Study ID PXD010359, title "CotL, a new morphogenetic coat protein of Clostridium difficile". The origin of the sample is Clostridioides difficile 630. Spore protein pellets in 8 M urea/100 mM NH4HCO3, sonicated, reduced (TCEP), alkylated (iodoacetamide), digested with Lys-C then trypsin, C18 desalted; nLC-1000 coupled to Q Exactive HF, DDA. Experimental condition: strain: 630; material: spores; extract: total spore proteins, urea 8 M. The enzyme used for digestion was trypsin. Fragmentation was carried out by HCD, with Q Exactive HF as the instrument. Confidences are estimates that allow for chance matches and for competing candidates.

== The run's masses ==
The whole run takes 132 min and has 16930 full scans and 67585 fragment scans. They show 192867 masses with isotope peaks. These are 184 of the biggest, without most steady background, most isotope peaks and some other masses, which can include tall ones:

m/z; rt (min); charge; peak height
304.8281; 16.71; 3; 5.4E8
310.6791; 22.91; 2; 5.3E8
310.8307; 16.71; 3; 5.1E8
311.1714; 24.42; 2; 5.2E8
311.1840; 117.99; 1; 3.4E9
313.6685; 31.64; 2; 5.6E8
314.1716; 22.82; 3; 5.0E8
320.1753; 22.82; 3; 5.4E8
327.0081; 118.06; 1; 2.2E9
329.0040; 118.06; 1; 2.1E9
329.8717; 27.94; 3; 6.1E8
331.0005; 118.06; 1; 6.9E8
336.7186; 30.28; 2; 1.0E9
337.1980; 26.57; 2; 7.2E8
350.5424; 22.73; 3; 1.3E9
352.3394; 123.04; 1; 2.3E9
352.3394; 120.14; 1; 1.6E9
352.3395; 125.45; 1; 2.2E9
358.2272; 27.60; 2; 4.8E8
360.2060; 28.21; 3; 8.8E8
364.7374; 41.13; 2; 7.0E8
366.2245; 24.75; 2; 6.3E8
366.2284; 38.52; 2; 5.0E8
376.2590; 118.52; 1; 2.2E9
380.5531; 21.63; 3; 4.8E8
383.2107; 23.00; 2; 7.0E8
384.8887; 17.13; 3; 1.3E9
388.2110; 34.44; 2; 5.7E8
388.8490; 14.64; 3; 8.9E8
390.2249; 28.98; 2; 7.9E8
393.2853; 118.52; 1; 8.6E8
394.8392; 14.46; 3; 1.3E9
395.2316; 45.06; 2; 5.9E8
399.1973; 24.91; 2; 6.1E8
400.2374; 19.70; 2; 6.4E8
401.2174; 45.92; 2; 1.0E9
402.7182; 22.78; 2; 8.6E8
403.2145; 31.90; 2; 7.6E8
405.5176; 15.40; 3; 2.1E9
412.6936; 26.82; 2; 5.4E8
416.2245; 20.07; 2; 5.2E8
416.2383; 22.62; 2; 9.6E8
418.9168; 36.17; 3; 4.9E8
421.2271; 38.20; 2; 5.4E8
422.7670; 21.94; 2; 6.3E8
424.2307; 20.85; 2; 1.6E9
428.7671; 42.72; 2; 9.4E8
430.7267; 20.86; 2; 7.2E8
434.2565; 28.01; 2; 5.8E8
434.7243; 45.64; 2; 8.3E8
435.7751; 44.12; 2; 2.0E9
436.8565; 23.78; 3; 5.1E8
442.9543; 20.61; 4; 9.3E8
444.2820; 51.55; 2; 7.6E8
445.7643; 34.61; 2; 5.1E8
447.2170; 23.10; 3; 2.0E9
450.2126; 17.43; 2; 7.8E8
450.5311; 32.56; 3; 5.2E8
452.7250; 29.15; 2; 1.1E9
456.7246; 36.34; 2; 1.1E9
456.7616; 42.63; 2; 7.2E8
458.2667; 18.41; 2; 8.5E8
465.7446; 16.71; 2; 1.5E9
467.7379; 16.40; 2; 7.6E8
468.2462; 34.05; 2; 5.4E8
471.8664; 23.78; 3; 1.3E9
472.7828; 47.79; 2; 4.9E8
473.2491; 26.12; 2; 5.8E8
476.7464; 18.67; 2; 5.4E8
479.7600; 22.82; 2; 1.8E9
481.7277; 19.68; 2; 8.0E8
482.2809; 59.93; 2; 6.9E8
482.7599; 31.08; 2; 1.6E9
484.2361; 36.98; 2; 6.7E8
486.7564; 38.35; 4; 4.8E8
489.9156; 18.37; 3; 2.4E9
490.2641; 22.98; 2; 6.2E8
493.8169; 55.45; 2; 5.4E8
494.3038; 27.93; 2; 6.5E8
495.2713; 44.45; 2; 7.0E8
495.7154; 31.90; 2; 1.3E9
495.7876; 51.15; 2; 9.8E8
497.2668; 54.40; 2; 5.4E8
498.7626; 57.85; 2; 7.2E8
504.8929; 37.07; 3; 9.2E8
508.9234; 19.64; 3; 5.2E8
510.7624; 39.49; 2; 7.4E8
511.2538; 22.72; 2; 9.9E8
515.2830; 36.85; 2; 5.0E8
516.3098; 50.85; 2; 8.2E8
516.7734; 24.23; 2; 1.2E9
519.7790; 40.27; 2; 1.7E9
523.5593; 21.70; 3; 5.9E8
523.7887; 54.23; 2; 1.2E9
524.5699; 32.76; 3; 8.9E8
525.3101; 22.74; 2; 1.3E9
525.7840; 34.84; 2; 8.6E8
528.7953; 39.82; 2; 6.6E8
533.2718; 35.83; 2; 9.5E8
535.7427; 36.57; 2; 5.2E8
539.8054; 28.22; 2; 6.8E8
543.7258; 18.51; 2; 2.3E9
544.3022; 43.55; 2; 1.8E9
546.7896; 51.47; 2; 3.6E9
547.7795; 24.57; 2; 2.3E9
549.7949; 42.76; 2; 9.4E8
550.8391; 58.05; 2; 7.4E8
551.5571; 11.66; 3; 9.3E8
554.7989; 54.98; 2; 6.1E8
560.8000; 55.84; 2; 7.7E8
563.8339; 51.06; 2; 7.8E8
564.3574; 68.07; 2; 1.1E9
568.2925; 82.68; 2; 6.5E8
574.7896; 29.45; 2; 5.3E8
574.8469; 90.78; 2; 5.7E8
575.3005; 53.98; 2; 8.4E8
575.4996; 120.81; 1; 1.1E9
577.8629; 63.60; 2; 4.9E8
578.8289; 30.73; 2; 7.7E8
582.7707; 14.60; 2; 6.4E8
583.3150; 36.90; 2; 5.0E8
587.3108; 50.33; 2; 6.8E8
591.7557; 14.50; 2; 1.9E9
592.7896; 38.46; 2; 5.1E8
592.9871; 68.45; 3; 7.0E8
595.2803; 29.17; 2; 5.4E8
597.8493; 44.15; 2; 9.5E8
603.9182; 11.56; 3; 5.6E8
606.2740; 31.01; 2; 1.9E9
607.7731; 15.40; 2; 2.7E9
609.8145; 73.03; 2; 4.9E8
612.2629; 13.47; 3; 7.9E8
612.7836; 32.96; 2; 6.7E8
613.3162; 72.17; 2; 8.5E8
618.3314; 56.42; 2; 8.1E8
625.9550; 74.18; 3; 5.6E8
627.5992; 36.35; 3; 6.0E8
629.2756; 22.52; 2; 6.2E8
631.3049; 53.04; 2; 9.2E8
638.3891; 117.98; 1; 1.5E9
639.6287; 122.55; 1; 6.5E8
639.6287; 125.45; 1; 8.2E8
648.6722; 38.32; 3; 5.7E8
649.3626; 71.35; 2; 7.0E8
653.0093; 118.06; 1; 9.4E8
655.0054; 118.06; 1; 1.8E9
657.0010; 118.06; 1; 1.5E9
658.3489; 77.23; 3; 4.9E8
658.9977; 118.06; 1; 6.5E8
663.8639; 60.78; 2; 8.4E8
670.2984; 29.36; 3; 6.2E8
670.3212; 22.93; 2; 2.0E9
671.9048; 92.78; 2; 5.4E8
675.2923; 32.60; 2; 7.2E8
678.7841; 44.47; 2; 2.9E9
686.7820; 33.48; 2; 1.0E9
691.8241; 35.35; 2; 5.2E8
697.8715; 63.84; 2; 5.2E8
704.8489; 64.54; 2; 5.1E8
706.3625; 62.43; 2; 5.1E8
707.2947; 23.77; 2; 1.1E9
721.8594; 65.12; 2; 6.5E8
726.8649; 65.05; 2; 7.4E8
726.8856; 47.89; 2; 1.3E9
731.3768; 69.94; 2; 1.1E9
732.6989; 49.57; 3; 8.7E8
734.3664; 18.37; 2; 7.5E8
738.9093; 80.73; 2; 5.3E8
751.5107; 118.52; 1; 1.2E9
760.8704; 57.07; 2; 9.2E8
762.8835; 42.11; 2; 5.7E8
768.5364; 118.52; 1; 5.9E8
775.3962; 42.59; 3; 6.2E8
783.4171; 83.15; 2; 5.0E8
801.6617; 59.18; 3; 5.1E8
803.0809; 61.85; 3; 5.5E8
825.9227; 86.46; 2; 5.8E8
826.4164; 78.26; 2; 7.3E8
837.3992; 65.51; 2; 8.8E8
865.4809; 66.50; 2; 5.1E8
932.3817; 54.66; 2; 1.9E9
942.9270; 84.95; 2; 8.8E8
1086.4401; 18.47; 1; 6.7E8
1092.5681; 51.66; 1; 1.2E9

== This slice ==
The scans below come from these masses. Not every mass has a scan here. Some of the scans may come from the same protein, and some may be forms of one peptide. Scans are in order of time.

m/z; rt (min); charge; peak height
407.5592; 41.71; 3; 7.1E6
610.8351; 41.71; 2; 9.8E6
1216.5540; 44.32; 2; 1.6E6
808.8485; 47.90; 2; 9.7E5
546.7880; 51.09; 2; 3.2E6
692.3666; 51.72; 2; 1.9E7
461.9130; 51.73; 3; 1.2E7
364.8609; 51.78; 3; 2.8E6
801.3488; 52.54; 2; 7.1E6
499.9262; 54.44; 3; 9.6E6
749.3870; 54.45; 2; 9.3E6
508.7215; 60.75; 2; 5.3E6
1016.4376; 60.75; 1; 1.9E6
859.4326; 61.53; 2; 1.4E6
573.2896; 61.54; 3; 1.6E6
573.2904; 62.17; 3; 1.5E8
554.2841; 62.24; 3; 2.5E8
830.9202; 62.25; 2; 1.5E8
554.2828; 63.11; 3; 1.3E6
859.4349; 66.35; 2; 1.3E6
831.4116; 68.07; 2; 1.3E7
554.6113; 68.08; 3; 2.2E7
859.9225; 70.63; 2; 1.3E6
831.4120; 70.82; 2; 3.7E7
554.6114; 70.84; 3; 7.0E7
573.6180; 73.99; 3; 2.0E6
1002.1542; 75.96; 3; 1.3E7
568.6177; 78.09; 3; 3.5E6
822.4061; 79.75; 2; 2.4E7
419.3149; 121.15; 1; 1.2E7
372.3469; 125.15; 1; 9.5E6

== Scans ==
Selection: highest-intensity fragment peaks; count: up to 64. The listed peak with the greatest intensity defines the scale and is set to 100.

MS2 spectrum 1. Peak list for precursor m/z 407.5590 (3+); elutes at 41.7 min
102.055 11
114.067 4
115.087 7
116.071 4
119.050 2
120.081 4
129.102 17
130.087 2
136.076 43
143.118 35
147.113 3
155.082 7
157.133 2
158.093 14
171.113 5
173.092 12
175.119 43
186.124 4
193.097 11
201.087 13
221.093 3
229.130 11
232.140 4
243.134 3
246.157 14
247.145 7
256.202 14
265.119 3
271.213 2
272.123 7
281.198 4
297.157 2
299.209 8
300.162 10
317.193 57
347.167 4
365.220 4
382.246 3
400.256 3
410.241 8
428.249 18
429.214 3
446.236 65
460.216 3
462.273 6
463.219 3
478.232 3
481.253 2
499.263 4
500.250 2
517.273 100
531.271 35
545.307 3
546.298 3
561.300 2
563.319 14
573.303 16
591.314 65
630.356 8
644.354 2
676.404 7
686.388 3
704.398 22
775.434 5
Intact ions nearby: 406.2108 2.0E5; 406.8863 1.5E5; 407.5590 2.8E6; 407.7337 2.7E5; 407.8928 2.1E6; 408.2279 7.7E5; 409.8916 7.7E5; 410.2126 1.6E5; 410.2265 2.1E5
Peptide matches:
* KGIEYLAEAAR - firm
Fragment ions: y1 175.119, y2 246.157, y3 317.193, y4 446.236, y5 517.273, y6 630.356, b2 186.124, b3 299.209, b4 428.249, b5 591.314, b6 704.398, b7 775.434, y1-NH3 158.093, y2-NH3 229.130, y4-NH3 429.214, y5-H2O 499.263, y5-NH3 500.250, b3-H2O 281.198, b4-H2O 410.241, b5-H2O 573.303, b6-H2O 686.388, a3 271.213, a4 400.256, a5 563.319, a6 676.404, GI-CO internal 143.118, GI internal 171.113, AE-CO internal 173.092, AE internal 201.087, IE internal 243.134, AEA internal 272.123, GIEY internal 463.219, imm(E) 102.055, imm(Y) 136.076

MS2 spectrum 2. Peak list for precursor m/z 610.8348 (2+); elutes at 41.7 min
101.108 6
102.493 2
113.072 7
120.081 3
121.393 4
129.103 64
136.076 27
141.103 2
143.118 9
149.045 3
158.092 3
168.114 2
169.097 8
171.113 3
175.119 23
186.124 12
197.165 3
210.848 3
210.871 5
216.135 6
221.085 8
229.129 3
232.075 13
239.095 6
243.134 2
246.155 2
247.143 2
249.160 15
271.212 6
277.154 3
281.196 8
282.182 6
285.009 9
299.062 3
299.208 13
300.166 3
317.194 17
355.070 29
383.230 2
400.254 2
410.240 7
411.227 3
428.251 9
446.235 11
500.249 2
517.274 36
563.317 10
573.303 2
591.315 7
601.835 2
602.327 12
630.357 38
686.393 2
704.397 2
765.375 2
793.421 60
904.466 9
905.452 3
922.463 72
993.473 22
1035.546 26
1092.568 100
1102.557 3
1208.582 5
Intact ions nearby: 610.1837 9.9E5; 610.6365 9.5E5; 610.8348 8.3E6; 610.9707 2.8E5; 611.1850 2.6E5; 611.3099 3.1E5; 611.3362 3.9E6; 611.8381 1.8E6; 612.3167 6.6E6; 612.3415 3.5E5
The same neutral mass as scan 1, at another charge and at about the same time. Shared peaks include scan 1's b5, b6, y1, y2, y3, y4, y5 and y6.
Peptide matches:
* KGIEYLAEAAR - firm
Fragment ions: y1 175.119, y2 246.155, y3 317.194, y4 446.235, y5 517.274, y6 630.357, y7 793.421, y8 922.463, y9 1035.546, y10 1092.568, b2 186.124, b3 299.208, b4 428.251, b5 591.315, b6 704.397, y1-NH3 158.092, y2-NH3 229.129, y3-NH3 300.166, y5-NH3 500.249, b2-H2O 168.114, b2-NH3 169.097, b3-H2O 281.196, b3-NH3 282.182, b4-H2O 410.240, b4-NH3 411.227, b5-H2O 573.303, b6-H2O 686.393, a1 101.108, a3 271.212, a4 400.254, a5 563.317, prec-H2O++ 601.835, prec-NH3++ 602.327, GI-CO internal 143.118, GI internal 171.113, IE internal 243.134, YL-CO internal 249.160, YL internal 277.154, imm(Y) 136.076

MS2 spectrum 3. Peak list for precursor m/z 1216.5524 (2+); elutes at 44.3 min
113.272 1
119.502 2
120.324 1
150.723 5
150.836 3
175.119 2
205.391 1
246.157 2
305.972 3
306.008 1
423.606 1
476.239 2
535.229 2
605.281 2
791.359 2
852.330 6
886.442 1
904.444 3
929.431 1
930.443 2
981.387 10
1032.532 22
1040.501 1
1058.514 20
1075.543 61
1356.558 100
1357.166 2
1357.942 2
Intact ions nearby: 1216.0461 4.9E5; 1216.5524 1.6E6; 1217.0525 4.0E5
Peptide matches:
* GIEYLAEAARLFDEGMEC(+57.02)EAR picked at isotope +2 - good
Fragment ions: y1 175.119, y2 246.157, y4 535.229, y7 852.330, y8 981.387, y11 1356.558

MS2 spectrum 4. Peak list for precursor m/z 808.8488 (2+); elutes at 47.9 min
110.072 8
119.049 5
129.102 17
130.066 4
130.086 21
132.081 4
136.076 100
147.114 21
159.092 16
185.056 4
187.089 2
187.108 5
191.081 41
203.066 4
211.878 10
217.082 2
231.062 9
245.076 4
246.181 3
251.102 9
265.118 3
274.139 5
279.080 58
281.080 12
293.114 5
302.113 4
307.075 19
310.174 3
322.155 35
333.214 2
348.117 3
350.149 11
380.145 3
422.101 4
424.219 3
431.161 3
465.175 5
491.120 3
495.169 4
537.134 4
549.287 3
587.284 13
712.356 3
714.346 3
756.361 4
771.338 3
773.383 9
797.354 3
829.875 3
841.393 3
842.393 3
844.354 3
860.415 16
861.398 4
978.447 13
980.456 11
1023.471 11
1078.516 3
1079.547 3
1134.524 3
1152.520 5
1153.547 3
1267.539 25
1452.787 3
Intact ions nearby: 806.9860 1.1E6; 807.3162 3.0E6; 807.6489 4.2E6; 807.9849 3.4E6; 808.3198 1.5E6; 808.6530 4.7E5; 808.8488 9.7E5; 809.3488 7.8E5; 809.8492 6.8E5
Peptide matches:
* YWDEYSK(+58.01)YNYK - fair
Fragment ions: y1 147.114, y2 310.174, y3 424.219, y4 587.284, y5 773.383, y6 860.415, y7 1023.471, y8 1152.520, y9 1267.539, b2 350.149, b3 465.175, y1-H2O 129.102, y1-NH3 130.086, y5-NH3 756.361, y6-H2O 842.393, y8-H2O 1134.524, a2 322.155, DE-CO internal 217.082, DE internal 245.076, YS internal 251.102, EY-CO internal 265.118, SK(+58.01) internal 274.139, EY internal 293.114, WD internal 302.113, EYS internal 380.145, DEYS internal 495.169, imm(Y) 136.076, imm(W) 159.092

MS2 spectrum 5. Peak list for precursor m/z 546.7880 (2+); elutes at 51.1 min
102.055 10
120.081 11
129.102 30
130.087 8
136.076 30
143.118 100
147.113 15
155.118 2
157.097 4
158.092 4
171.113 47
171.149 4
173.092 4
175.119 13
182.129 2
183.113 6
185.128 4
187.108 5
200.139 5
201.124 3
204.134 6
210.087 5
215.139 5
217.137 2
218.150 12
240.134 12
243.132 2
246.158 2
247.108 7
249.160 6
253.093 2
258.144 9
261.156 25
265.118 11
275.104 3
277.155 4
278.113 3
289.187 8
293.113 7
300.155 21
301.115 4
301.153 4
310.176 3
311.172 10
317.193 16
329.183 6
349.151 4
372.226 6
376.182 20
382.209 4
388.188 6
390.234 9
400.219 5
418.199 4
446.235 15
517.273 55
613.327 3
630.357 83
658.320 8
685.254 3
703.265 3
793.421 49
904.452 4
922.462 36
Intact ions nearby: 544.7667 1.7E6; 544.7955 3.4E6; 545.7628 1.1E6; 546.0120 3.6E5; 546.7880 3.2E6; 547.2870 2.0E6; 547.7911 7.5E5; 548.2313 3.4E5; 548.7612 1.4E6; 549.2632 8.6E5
Compared with scan 2, the neutral mass is about 128.09 Da lighter. Recurring here: that scan's y1, y2, y3, y4, y5, y6, y7 and y8. Shifted by that mass: that scan's b3 to 171.113 (b2 here), b4 to 300.155 (b3 here).
Peptide matches:
* GIEYLAEAAR - firm
Fragment ions: y1 175.119, y2 246.158, y3 317.193, y4 446.235, y5 517.273, y6 630.357, y7 793.421, y8 922.462, b2 171.113, b3 300.155, y1-NH3 158.092, y6-NH3 613.327, y8-H2O 904.452, a2 143.118, LA internal 185.128, IE-CO internal 215.139, IE internal 243.132, YL-CO internal 249.160, EY-CO internal 265.118, EY-H2O internal 275.104, YL internal 277.155, EY internal 293.113, imm(E) 102.055, imm(Y) 136.076

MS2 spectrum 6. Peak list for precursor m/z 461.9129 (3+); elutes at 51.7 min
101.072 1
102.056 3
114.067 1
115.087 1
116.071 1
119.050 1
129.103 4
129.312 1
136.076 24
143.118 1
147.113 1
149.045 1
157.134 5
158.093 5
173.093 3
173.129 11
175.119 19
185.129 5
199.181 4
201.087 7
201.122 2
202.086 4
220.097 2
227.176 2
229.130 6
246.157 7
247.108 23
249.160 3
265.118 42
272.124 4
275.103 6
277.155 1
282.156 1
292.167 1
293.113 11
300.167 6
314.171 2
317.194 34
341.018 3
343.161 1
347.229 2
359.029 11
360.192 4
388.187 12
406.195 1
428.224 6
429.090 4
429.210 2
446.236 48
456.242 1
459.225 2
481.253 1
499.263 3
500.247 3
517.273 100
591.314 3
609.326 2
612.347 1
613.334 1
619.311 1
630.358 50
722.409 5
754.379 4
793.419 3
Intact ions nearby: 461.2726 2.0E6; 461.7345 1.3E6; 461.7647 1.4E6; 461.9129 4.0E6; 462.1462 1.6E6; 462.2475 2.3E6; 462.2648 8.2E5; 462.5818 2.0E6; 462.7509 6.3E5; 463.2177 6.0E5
Compared with scan 1, this peptide measures about 163.06 Da heavier. Recurring here: that scan's y1, y2, y3, y4, y5 and y6. Shifted by that mass: scan 1's b4 to 591.314 (b5 here), b5 to 754.379 (b6 here).
Peptide matches:
* YKGIEYLAEAAR - firm
Fragment ions: y1 175.119, y2 246.157, y3 317.194, y4 446.236, y5 517.273, y6 630.358, y7 793.419, b2 292.167, b5 591.314, b6 754.379, y1-NH3 158.093, y2-NH3 229.130, y3-NH3 300.167, y4-H2O 428.224, y4-NH3 429.210, y5-H2O 499.263, y5-NH3 500.247, y6-H2O 612.347, y6-NH3 613.334, prec-NH3+++ 456.242, LA-CO internal 157.134, AE-CO internal 173.093, LA internal 185.129, AE internal 201.087, YL-CO internal 249.160, EY-CO internal 265.118, AEA internal 272.124, EY-H2O internal 275.103, YL internal 277.155, EY internal 293.113, LAE internal 314.171, AEAA internal 343.161, IEY-H2O internal 388.187, IEY internal 406.195, imm(E) 102.056, imm(Y) 136.076

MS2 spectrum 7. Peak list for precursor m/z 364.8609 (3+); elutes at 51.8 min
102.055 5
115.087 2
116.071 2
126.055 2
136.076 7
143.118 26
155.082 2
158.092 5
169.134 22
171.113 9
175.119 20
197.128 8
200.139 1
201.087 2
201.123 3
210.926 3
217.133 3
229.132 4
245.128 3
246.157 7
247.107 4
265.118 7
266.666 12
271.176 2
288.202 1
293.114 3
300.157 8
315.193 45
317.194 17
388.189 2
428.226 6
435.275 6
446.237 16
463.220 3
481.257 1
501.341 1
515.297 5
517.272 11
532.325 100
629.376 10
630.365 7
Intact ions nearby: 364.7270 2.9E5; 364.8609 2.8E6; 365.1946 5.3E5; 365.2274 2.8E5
The same neutral mass as scan 5, at another charge. Recurring here: that scan's b2, b3, y1, y2, y3, y4 and y5.
Peptide matches:
* GIEYLAEAAR - firm
Fragment ions: y1 175.119, y2 246.157, y3 317.194, y4 446.237, y5 517.272, b2 171.113, b3 300.157, b4 463.220, y1-NH3 158.092, y2-NH3 229.132, y4-H2O 428.226, a2 143.118, imm(E) 102.055, imm(Y) 136.076

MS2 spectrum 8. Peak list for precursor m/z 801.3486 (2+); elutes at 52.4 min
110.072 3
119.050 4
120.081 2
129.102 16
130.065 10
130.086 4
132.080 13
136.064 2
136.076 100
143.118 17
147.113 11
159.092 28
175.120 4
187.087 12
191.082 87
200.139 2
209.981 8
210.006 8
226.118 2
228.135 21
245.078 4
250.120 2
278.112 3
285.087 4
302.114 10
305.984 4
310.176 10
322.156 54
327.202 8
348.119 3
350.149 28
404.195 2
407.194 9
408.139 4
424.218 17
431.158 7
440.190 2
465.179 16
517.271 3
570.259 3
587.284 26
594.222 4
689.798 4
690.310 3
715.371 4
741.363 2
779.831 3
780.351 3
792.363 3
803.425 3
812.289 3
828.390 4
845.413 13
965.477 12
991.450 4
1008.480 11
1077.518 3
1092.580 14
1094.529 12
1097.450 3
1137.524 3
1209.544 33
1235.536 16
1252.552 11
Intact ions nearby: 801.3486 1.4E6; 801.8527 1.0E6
Peptide matches:
* YWDEYSK(+43.01)YNYK - good
Fragment ions: y1 147.113, y2 310.176, y3 424.218, y4 587.284, y6 845.413, y7 1008.480, y8 1137.524, y9 1252.552, b2 350.149, b3 465.179, b4 594.222, y1-H2O 129.102, y1-NH3 130.086, y3-NH3 407.194, y4-NH3 570.259, y5-NH3 741.363, y6-NH3 828.390, y7-NH3 991.450, y9-NH3 1235.536, a2 322.156, DE internal 245.078, YN-CO internal 250.120, YN internal 278.112, WD internal 302.114, DEY internal 408.139, WDE internal 431.158, imm(Y) 136.076, imm(W) 159.092

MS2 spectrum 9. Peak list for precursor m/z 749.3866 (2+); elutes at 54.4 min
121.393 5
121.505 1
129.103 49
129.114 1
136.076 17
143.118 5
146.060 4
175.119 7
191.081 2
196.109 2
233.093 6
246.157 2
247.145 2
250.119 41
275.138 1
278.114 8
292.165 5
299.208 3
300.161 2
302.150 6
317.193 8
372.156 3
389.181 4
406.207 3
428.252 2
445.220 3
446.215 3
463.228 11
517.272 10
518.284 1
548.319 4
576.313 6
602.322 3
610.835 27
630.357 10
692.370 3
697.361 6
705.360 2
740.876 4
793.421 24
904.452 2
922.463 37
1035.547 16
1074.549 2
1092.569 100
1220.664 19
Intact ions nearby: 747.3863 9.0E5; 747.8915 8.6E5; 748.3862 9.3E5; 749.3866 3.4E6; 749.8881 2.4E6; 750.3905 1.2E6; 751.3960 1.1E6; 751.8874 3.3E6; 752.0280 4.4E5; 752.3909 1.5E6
Against scan 6, the neutral mass is about 114.04 Da heavier. Shared peaks include that scan's y1, y2, y3, y5, y6 and y7. Moved by the same mass: scan 6's b2 to 406.207 (b3 here), b5 to 705.360 (b6 here).
Peptide matches:
* NYKGIEYLAEAAR - firm
Fragment ions: y1 175.119, y2 246.157, y3 317.193, y5 517.272, y6 630.357, y7 793.421, y8 922.463, y9 1035.547, y10 1092.569, y11 1220.664, y11++ 610.835, y12++ 692.370, b2 278.114, b3 406.207, b4 463.228, b5 576.313, b6 705.360, y8-H2O 904.452, y10-H2O 1074.549, y11-NH3++ 602.322, b3-NH3 389.181, b4-H2O 445.220, a2 250.119, a5 548.319, prec-NH3++ 740.876, YK internal 292.165, KGI internal 299.208, KGIE internal 428.252, imm(R) 129.114, imm(Y) 136.076

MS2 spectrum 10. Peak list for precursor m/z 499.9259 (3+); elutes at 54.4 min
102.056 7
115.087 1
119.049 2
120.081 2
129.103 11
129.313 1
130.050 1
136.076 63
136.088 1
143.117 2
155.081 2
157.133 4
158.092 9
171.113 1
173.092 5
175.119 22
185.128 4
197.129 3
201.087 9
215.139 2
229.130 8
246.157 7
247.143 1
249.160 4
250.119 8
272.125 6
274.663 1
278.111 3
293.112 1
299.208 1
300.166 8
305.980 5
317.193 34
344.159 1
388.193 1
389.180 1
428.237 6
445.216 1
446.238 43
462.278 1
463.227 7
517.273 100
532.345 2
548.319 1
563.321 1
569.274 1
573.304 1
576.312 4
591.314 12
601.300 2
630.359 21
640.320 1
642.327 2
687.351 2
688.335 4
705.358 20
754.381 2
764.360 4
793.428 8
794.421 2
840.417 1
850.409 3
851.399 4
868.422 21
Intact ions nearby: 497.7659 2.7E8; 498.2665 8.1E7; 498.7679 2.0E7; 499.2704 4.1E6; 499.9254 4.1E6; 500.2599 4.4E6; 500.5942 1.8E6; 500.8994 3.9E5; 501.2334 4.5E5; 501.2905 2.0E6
Same neutral mass as scan 9, in a different charge state and at about the same time. Recurring here: scan 9's b5, b6, y1, y2, y3, y5, y6 and y7.
Peptide matches:
* NYKGIEYLAEAAR - firm
Fragment ions: y1 175.119, y2 246.157, y3 317.193, y4 446.238, y5 517.273, y6 630.359, y7 793.428, b2 278.111, b4 463.227, b5 576.312, b6 705.358, b7 868.422, y1-NH3 158.092, y2-NH3 229.130, y3-NH3 300.166, b3-NH3 389.180, b4-H2O 445.216, b6-H2O 687.351, b6-NH3 688.335, b7-H2O 850.409, b7-NH3 851.399, a2 250.119, a5 548.319, GI-CO internal 143.117, LA-CO internal 157.133, GI internal 171.113, AE-CO internal 173.092, LA internal 185.128, AE internal 201.087, AEA internal 272.125, EY internal 293.112, KGI internal 299.208, imm(E) 102.056, imm(Y) 136.076

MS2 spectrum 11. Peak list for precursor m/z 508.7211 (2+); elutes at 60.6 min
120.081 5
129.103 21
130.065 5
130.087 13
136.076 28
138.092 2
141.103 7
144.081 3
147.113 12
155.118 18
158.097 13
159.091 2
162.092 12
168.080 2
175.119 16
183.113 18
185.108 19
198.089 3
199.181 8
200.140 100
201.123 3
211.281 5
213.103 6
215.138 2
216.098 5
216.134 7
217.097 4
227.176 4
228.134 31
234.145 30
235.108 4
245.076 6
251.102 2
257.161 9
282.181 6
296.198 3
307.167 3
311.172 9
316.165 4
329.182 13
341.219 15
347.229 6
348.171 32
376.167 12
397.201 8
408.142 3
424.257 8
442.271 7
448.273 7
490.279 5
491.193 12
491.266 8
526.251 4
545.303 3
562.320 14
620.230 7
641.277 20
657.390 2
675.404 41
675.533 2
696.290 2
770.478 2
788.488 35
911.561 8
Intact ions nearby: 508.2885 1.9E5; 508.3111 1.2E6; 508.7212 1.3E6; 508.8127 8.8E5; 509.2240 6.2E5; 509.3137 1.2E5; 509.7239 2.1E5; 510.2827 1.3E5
Peptide matches:
* (+26.02)-YWDEYSK - good
Fragment ions: y1 147.113, y2 234.145, y4 526.251, y5 641.277, b2 376.167, b3 491.193, b4 620.230, y1-H2O 129.103, y1-NH3 130.087, y2-H2O 216.134, a1 162.092, a2 348.171, DEY internal 408.142, imm(Y) 136.076, imm(W) 159.091

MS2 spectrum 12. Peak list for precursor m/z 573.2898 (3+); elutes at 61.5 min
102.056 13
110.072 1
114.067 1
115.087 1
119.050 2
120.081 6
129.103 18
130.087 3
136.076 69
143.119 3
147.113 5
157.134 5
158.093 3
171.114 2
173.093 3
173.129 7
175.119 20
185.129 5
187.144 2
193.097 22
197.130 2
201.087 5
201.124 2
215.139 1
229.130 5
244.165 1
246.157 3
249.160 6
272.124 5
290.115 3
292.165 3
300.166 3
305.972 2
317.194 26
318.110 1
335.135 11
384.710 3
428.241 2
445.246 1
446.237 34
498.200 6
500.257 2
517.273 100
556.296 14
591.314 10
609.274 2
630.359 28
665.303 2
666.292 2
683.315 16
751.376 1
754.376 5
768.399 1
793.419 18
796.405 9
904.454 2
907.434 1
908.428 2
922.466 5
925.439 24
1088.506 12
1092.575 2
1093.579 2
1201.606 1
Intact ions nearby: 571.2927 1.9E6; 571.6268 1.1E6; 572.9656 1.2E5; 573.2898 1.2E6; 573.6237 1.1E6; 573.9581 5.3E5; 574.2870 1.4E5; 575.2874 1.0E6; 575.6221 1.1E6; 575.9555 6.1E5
Relative to scan 9, this peptide measures about 220.09 Da heavier. Shared peaks include scan 9's y1, y2, y3, y5, y6, y7, y8 and y10. Shifted by that mass: scan 9's b2 to 498.200 (b3 here), b4 to 683.315 (b5 here), b5 to 796.405 (b6 here), b6 to 925.439 (b7 here).
Peptide matches:
* (+57.02)-YNYKGIEYLAEAAR - fair
Fragment ions: y1 175.119, y2 246.157, y3 317.194, y4 446.237, y5 517.273, y6 630.359, y7 793.419, y8 922.466, y10 1092.575, b2 335.135, b3 498.200, b5 683.315, b6 796.405, b7 925.439, b8 1088.506, y1-NH3 158.093, y2-NH3 229.130, y3-NH3 300.166, y8-H2O 904.454, b2-NH3 318.110, b4-NH3 609.274, b5-H2O 665.303, b5-NH3 666.292, b7-H2O 907.434, a1 193.097, GI-CO internal 143.119, LA-CO internal 157.134, GI internal 171.114, AE-CO internal 173.093, LA internal 185.129, AE internal 201.087, AEA internal 272.124, YK internal 292.165, imm(E) 102.056, imm(Y) 136.076, y10 iso1 1093.579

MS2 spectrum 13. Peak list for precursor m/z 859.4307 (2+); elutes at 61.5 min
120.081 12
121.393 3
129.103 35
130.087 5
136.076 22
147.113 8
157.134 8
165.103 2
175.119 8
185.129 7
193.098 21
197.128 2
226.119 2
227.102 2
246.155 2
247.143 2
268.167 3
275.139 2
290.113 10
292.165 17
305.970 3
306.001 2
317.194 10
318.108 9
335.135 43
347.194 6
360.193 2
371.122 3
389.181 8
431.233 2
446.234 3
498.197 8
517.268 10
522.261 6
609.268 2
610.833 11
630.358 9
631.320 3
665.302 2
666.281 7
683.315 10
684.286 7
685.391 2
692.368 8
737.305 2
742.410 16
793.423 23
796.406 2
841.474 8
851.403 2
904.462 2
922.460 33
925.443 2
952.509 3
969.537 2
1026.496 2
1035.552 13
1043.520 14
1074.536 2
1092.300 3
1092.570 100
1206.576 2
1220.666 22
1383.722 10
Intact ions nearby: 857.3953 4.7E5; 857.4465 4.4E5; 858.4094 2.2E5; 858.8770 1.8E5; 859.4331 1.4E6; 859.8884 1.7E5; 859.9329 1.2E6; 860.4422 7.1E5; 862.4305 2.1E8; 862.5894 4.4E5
Compared with scan 9, this peptide measures about 220.09 Da heavier. Shared peaks include that scan's y6, y7, y8, y9, y10, y11, y11++ and y12++. Moved by the same mass: that scan's b2 to 498.197 (b3 here), b4 to 683.315 (b5 here), b5 to 796.406 (b6 here), b6 to 925.443 (b7 here).
Peptide matches:
* (+57.02)-YNYKGIEYLAEAAR - fair
Fragment ions: y1 175.119, y2 246.155, y3 317.194, y4 446.234, y5 517.268, y6 630.358, y7 793.423, y8 922.460, y9 1035.552, y10 1092.570, y11 1220.666, y11++ 610.833, y12 1383.722, y12++ 692.368, b2 335.135, b3 498.197, b5 683.315, b6 796.406, b7 925.443, y8-H2O 904.462, b2-NH3 318.108, b4-NH3 609.268, b5-H2O 665.302, b5-NH3 666.281, a1 193.098, LA-CO internal 157.134, LA internal 185.129, YK internal 292.165, imm(Y) 136.076

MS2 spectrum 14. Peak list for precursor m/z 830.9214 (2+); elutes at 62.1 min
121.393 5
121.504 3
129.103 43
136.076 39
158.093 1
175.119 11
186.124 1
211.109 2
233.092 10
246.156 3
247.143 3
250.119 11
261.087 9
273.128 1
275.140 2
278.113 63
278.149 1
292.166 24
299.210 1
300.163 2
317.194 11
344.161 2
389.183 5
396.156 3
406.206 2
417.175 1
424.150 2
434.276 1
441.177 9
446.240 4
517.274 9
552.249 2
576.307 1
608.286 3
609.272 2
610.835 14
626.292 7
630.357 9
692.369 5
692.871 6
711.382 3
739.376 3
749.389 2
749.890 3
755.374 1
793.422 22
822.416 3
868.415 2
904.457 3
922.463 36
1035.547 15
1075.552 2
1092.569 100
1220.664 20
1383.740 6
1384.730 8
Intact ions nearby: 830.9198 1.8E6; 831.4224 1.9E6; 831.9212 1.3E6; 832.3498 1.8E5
Against scan 9, the neutral mass is about 163.07 Da heavier. The peaks in common include scan 9's y6, y7, y8, y9, y10, y11, y11++ and y12++. Shifted by that mass: scan 9's b2 to 441.177 (b3 here), b4 to 626.292 (b5 here), b5 to 739.376 (b6 here), b6 to 868.415 (b7 here).
Peptide matches:
* YNYKGIEYLAEAAR - firm
Fragment ions: y1 175.119, y2 246.156, y3 317.194, y4 446.240, y5 517.274, y6 630.357, y7 793.422, y8 922.463, y9 1035.547, y10 1092.569, y11 1220.664, y11++ 610.835, y12 1383.740, y12++ 692.369, y13++ 749.389, b2 278.113, b3 441.177, b5 626.292, b6 739.376, b7 868.415, y1-NH3 158.093, y3-NH3 300.163, y8-H2O 904.457, y10-NH3 1075.552, b2-NH3 261.087, b3-NH3 424.150, b4-NH3 552.249, b5-H2O 608.286, b5-NH3 609.272, a2 250.119, a6 711.382, prec-NH3++ 822.416, KG internal 186.124, YK internal 292.166, KGI internal 299.210, NYK internal 406.206, imm(Y) 136.076, y12++ iso1 692.871, y13++ iso1 749.890

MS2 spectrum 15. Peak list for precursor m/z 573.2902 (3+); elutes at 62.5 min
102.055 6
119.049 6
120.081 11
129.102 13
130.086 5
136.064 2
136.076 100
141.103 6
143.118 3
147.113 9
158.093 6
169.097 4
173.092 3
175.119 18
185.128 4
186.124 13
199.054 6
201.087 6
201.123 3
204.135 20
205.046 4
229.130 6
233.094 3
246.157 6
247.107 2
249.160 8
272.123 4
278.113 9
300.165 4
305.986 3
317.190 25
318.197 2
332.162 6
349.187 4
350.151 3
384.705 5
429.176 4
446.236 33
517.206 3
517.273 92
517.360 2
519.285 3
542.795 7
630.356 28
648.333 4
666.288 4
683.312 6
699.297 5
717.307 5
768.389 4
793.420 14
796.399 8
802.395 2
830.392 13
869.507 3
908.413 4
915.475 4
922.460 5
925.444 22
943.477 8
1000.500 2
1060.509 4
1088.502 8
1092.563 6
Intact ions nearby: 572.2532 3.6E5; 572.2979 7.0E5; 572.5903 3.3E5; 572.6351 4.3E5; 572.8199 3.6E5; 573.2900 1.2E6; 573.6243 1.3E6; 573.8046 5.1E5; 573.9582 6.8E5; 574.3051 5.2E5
Peptide matches:
* YNYK(+57.02)GIEYLAEAAR - tentative
* (+57.02)-YNYKGIEYLAEAAR - speculative
The peaks do not settle the modification site.
Fragment ions under the best match: y1 175.119, y2 246.157, y3 317.190, y4 446.236, y5 517.273, y6 630.356, y7 793.420, y8 922.460, y10 1092.563, b2 278.113, b5 683.312, b6 796.399, b7 925.444, b8 1088.502, y1-NH3 158.093, y2-NH3 229.130, y3-NH3 300.165, b5-NH3 666.288, b7-NH3 908.413, a8 1060.509, AE-CO internal 173.092, LA internal 185.128, AE internal 201.087, AEA internal 272.123, YK(+57.02) internal 349.187, imm(E) 102.055, imm(Y) 136.076

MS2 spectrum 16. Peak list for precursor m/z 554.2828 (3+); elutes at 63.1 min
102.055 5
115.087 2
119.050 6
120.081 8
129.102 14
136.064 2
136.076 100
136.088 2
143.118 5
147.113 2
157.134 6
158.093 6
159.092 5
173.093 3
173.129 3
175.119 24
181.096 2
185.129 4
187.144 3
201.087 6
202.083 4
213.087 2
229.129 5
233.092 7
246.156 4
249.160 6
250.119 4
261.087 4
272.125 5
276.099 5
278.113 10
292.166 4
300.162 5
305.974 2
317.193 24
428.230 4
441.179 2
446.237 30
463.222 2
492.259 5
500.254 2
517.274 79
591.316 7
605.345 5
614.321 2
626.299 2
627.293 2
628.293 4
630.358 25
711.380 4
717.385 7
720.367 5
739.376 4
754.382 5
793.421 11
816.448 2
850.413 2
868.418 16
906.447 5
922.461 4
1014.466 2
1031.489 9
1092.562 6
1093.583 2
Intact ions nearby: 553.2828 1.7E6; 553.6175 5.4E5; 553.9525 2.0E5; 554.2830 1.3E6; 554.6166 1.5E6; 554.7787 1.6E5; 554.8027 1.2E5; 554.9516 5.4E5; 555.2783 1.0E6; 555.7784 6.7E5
The same neutral mass as scan 14, in a different charge state. Recurring here: scan 14's y2, y3, y4, y5, y6, y7, y8 and y10.
Peptide matches:
* YNYKGIEYLAEAAR - firm
Fragment ions: y1 175.119, y2 246.156, y3 317.193, y4 446.237, y5 517.274, y6 630.358, y7 793.421, y8 922.461, y10 1092.562, b2 278.113, b3 441.179, b5 626.299, b6 739.376, b7 868.418, b8 1031.489, y1-NH3 158.093, y2-NH3 229.129, y3-NH3 300.162, y4-H2O 428.230, y5-NH3 500.254, b2-NH3 261.087, b7-H2O 850.413, b8-NH3 1014.466, a2 250.119, a6 711.380, LA-CO internal 157.134, AE-CO internal 173.093, LA internal 185.129, AE internal 201.087, AEA internal 272.125, YK internal 292.166, GIEY internal 463.222, imm(E) 102.055, imm(Y) 136.076

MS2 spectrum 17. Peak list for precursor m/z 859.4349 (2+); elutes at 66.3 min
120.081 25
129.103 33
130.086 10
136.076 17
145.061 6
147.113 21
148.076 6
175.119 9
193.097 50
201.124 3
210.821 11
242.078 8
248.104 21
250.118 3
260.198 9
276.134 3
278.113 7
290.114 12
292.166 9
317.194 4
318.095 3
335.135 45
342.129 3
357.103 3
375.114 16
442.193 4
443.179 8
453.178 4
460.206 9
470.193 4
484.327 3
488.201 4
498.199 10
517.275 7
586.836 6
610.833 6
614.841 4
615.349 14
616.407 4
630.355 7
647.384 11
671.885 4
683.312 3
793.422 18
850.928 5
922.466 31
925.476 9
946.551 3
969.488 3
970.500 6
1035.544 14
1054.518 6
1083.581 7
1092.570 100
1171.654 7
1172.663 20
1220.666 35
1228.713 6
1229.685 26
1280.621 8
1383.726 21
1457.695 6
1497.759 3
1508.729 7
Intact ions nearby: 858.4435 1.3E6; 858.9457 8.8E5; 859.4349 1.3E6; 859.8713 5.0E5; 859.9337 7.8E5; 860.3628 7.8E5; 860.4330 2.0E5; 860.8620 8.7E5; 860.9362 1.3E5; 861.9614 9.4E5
Compared with scan 14, the neutral mass is about 57.03 Da heavier. Recurring here: scan 14's y6, y7, y8, y9, y10, y11, y11++ and y12. Moved by the same mass: scan 14's b2 to 335.135, b3 to 498.199, b5 to 683.312.
Peptide matches:
* (+57.02)-YNYKGIEYLAEAAR - good
Fragment ions: y1 175.119, y3 317.194, y5 517.275, y6 630.355, y7 793.422, y8 922.466, y9 1035.544, y10 1092.570, y11 1220.666, y11++ 610.833, y12 1383.726, y13 1497.759, b2 335.135, b3 498.199, b5 683.312, a1 193.097, prec-NH3++ 850.928, NY-CO internal 250.118, NY internal 278.113, YK internal 292.166, imm(Y) 136.076

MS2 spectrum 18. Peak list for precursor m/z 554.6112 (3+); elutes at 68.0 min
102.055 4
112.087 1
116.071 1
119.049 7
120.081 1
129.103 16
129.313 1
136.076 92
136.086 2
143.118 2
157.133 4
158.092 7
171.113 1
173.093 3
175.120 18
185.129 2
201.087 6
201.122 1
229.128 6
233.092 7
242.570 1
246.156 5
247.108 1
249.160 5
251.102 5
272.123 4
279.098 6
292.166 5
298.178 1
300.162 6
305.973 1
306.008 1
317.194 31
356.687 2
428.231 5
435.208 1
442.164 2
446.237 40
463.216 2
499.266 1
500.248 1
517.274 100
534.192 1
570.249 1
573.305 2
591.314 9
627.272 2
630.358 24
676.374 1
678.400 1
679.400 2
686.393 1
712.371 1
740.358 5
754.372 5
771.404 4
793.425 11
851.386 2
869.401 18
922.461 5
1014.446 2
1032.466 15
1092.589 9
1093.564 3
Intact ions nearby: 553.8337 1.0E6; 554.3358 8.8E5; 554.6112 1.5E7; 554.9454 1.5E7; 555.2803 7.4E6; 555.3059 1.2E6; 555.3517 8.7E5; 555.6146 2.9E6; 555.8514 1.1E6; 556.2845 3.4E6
Against scan 14, the neutral mass is about 0.98 Da heavier. The peaks in common include scan 14's y2, y3, y4, y5, y6, y7, y8 and y10. Shifted by that mass: that scan's b2 to 279.098, b3 to 442.164, b5 to 627.272, b6 to 740.358, b7 to 869.401.
Peptide matches:
* YN(+0.98)YKGIEYLAEAAR - firm
Fragment ions: y1 175.120, y2 246.156, y3 317.194, y4 446.237, y5 517.274, y6 630.358, y7 793.425, y8 922.461, y10 1092.589, b2 279.098, b3 442.164, b4 570.249, b5 627.272, b6 740.358, b7 869.401, b7++ 435.208, b8 1032.466, y1-NH3 158.092, y2-NH3 229.128, y3-NH3 300.162, y4-H2O 428.231, y5-H2O 499.266, y5-NH3 500.248, b7-H2O 851.386, b8-H2O 1014.446, a2 251.102, a6 712.371, GI-CO internal 143.118, LA-CO internal 157.133, GI internal 171.113, AE-CO internal 173.093, LA internal 185.129, AE internal 201.087, AEA internal 272.123, YK internal 292.166, imm(E) 102.055, imm(R-NH3) 112.087, imm(Y) 136.076

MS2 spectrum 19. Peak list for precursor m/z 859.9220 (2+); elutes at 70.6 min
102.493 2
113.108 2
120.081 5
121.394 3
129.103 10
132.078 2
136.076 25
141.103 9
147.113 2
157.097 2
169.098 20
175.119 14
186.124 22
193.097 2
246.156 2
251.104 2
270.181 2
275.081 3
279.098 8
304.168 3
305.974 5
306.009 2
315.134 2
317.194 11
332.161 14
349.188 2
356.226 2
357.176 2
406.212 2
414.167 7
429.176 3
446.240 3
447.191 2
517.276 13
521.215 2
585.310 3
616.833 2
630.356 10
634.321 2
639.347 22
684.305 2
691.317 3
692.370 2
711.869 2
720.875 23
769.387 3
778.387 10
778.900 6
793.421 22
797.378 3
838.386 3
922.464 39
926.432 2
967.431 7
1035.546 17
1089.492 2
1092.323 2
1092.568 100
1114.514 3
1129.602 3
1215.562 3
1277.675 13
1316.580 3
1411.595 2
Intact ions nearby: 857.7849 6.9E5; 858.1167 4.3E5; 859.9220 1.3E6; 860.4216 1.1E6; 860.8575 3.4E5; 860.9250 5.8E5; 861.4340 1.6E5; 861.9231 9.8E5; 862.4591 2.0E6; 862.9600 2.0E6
Peptide matches:
* YNYK(+58.01)GIEYLAEAAR - tentative
* (+58.01)-YNYKGIEYLAEAAR - speculative
The peaks do not settle the modification site.
Fragment ions under the best match: y1 175.119, y2 246.156, y3 317.194, y4 446.240, y5 517.276, y6 630.356, y7 793.421, y8 922.464, y9 1035.546, y10 1092.568, y13++ 778.387, b5 684.305, b6 797.378, b7 926.432, b8 1089.492, y13-H2O++ 769.387, imm(Y) 136.076

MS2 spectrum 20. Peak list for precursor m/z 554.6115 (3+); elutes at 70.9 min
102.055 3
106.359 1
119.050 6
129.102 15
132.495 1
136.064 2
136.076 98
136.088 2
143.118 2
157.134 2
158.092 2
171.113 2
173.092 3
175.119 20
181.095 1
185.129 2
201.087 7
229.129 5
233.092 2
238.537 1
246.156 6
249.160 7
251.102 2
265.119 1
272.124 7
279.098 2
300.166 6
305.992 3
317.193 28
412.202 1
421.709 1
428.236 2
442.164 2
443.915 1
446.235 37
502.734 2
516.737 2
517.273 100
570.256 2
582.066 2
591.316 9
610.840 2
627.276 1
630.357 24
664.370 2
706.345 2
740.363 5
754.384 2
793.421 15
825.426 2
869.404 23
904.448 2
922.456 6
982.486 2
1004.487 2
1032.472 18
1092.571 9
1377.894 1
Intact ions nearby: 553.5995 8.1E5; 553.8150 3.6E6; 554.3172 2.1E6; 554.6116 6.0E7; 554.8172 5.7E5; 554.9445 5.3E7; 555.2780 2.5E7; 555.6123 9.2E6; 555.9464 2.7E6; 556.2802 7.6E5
Same precursor as scan 18, but 3 min later. Recurring here: scan 18's y2, y3, y4, y5, y6, y7, y8 and y10.
Peptide matches:
* YN(+0.98)YKGIEYLAEAAR - firm
Fragment ions: y1 175.119, y2 246.156, y3 317.193, y4 446.235, y5 517.273, y6 630.357, y7 793.421, y8 922.456, y10 1092.571, y11++ 610.840, b2 279.098, b3 442.164, b4 570.256, b5 627.276, b6 740.363, b7 869.404, b8 1032.472, b8++ 516.737, y1-NH3 158.092, y2-NH3 229.129, y3-NH3 300.166, y8-H2O 904.448, a2 251.102, GI-CO internal 143.118, LA-CO internal 157.134, GI internal 171.113, AE-CO internal 173.092, LA internal 185.129, AE internal 201.087, AEA internal 272.124, imm(E) 102.055, imm(Y) 136.076

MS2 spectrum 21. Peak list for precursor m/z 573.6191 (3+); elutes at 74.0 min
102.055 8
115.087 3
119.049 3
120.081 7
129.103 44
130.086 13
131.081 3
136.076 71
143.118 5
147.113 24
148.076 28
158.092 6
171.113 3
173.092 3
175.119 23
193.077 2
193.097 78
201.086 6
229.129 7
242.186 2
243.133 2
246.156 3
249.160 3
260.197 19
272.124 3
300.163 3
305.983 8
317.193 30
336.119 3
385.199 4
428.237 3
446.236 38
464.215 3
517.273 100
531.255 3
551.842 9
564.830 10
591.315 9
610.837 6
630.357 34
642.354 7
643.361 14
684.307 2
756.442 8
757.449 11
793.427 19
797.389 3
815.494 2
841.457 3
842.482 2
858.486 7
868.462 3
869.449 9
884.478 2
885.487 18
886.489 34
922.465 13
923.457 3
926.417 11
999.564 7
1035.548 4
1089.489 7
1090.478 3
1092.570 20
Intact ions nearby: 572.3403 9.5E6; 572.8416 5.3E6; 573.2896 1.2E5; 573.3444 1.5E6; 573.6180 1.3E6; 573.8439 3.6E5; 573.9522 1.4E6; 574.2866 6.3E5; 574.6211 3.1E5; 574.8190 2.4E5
Peptide matches: unassigned

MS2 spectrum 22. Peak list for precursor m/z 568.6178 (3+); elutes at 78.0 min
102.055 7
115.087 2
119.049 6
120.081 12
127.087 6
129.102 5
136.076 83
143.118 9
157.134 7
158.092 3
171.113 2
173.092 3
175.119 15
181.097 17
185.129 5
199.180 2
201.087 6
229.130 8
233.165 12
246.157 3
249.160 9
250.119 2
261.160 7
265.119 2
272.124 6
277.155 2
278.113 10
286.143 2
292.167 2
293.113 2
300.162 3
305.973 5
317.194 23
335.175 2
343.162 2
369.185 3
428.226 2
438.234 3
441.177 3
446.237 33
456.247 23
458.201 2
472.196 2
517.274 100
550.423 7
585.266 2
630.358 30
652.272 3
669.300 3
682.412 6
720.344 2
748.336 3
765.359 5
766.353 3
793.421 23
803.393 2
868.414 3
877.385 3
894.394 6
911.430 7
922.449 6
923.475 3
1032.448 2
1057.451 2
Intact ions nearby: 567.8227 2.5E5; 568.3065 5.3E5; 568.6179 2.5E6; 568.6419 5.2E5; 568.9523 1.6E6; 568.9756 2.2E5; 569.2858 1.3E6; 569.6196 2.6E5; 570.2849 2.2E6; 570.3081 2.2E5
Relative to scan 17, this peptide measures about 14.02 Da lighter. Shared peaks include that scan's y1, y3, y5, y6 and y7. Moved by the same mass: that scan's b5 to 669.300.
Peptide matches:
* YNYK(+43.01)GIEYLAEAAR - fair
* (+43.01)-YNYKGIEYLAEAAR - speculative
The peaks do not settle the modification site.
Fragment ions under the best match: y1 175.119, y2 246.157, y3 317.194, y4 446.237, y5 517.274, y6 630.358, y7 793.421, b2 278.113, b3 441.177, b5 669.300, b7 911.430, y1-NH3 158.092, y2-NH3 229.130, y4-H2O 428.226, b5-NH3 652.272, b7-NH3 894.394, a2 250.119, GI-CO internal 143.118, LA-CO internal 157.134, GI internal 171.113, AE-CO internal 173.092, LA internal 185.129, AE internal 201.087, YL-CO internal 249.160, EY-CO internal 265.119, AEA internal 272.124, YL internal 277.155, EY internal 293.113, AEAA internal 343.162, imm(E) 102.055, imm(Y) 136.076

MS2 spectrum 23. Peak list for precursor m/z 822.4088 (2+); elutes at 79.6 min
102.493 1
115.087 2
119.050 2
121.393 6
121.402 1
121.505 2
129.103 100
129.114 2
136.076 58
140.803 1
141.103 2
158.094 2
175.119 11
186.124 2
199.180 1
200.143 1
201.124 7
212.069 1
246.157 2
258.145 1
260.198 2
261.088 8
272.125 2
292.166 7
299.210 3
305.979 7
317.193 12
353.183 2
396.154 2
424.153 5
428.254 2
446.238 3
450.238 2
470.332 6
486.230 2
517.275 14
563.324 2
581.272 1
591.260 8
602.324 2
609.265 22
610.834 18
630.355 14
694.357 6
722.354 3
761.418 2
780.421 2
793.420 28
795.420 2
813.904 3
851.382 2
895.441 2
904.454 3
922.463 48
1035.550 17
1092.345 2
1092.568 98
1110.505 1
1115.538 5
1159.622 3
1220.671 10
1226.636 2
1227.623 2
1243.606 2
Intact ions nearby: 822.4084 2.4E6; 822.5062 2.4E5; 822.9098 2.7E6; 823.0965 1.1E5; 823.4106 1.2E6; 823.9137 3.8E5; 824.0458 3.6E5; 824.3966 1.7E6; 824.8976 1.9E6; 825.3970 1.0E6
Relative to scan 16, the neutral mass is about 17.02 Da lighter. The peaks in common include scan 16's y2, y3, y4, y5, y6, y7, y8 and y10. Moved by the same mass: scan 16's b2 to 261.088, b3 to 424.153, b5 to 609.265, b6 to 722.354, b7 to 851.382.
Peptide matches:
* YN(-17.03)YKGIEYLAEAAR - fair
Fragment ions: y1 175.119, y2 246.157, y3 317.193, y4 446.238, y5 517.275, y6 630.355, y7 793.420, y8 922.463, y9 1035.550, y10 1092.568, y11 1220.671, y11++ 610.834, b2 261.088, b3 424.153, b5 609.265, b6 722.354, b7 851.382, y1-NH3 158.094, y8-H2O 904.454, y11-NH3++ 602.324, b5-H2O 591.260, b9-NH3 1110.505, a3 396.154, a5 581.272, a6 694.357, prec-NH3++ 813.904, KG internal 186.124, AEA internal 272.125, YK internal 292.166, KGI internal 299.210, KGIE internal 428.254, imm(R) 129.114, imm(Y) 136.076

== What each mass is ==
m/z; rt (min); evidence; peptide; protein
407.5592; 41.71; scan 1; KGIEYLAEAAR; Uncharacterized protein (Q186D6)
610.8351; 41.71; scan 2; KGIEYLAEAAR; Uncharacterized protein (Q186D6)
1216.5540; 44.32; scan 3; GIEYLAEAARLFDEGMEC(+57.02)EAR picked at isotope +2; Uncharacterized protein (Q186D6)
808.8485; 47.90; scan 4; YWDEYSK(+58.01)YNYK (uncertain); Uncharacterized protein (Q186D6), if the peptide is right
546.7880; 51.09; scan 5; GIEYLAEAAR; Uncharacterized protein (Q186D6)
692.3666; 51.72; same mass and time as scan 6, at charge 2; YKGIEYLAEAAR; Uncharacterized protein (Q186D6)
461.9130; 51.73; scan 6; YKGIEYLAEAAR; Uncharacterized protein (Q186D6)
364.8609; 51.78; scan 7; GIEYLAEAAR; Uncharacterized protein (Q186D6)
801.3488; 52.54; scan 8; YWDEYSK(+43.01)YNYK; Uncharacterized protein (Q186D6)
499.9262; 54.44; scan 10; NYKGIEYLAEAAR; Uncharacterized protein (Q186D6)
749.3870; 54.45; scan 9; NYKGIEYLAEAAR; Uncharacterized protein (Q186D6)
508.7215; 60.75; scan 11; (+26.02)-YWDEYSK; Uncharacterized protein (Q186D6)
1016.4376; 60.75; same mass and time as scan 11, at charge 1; (+26.02)-YWDEYSK; Uncharacterized protein (Q186D6)
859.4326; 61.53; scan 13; (+57.02)-YNYKGIEYLAEAAR (uncertain); Uncharacterized protein (Q186D6), if the peptide is right
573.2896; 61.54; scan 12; (+57.02)-YNYKGIEYLAEAAR (uncertain); Uncharacterized protein (Q186D6), if the peptide is right
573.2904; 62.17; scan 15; YNYK(+57.02)GIEYLAEAAR (only a guess); Uncharacterized protein (Q186D6), if the peptide is right
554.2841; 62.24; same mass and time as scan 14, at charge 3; YNYKGIEYLAEAAR; Uncharacterized protein (Q186D6)
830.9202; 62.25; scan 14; YNYKGIEYLAEAAR; Uncharacterized protein (Q186D6)
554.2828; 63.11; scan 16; YNYKGIEYLAEAAR; Uncharacterized protein (Q186D6)
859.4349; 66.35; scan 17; (+57.02)-YNYKGIEYLAEAAR; Uncharacterized protein (Q186D6)
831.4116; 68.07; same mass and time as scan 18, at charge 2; YN(+0.98)YKGIEYLAEAAR; Uncharacterized protein (Q186D6)
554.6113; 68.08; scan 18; YN(+0.98)YKGIEYLAEAAR; Uncharacterized protein (Q186D6)
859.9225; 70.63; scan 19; YNYK(+58.01)GIEYLAEAAR (only a guess); Uncharacterized protein (Q186D6), if the peptide is right
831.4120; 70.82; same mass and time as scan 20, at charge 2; YN(+0.98)YKGIEYLAEAAR; Uncharacterized protein (Q186D6)
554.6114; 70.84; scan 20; YN(+0.98)YKGIEYLAEAAR; Uncharacterized protein (Q186D6)
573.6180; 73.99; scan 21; unknown; -
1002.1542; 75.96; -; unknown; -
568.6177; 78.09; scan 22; YNYK(+43.01)GIEYLAEAAR (site uncertain); Uncharacterized protein (Q186D6)
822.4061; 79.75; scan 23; YN(-17.03)YKGIEYLAEAAR (uncertain); Uncharacterized protein (Q186D6), if the peptide is right
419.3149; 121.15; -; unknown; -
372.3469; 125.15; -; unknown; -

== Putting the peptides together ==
- Scans 1, 2, 3, 5, 6, 7, 8, 9, 10, 11, 14, 16, 17, 18, 20 and 22: 8 peptides of Uncharacterized protein (CD630_15810, Q186D6). These scans cover residues 103-134 of its 160 residues. Scans 4, 12, 13, 15, 19 and 23 may belong here too.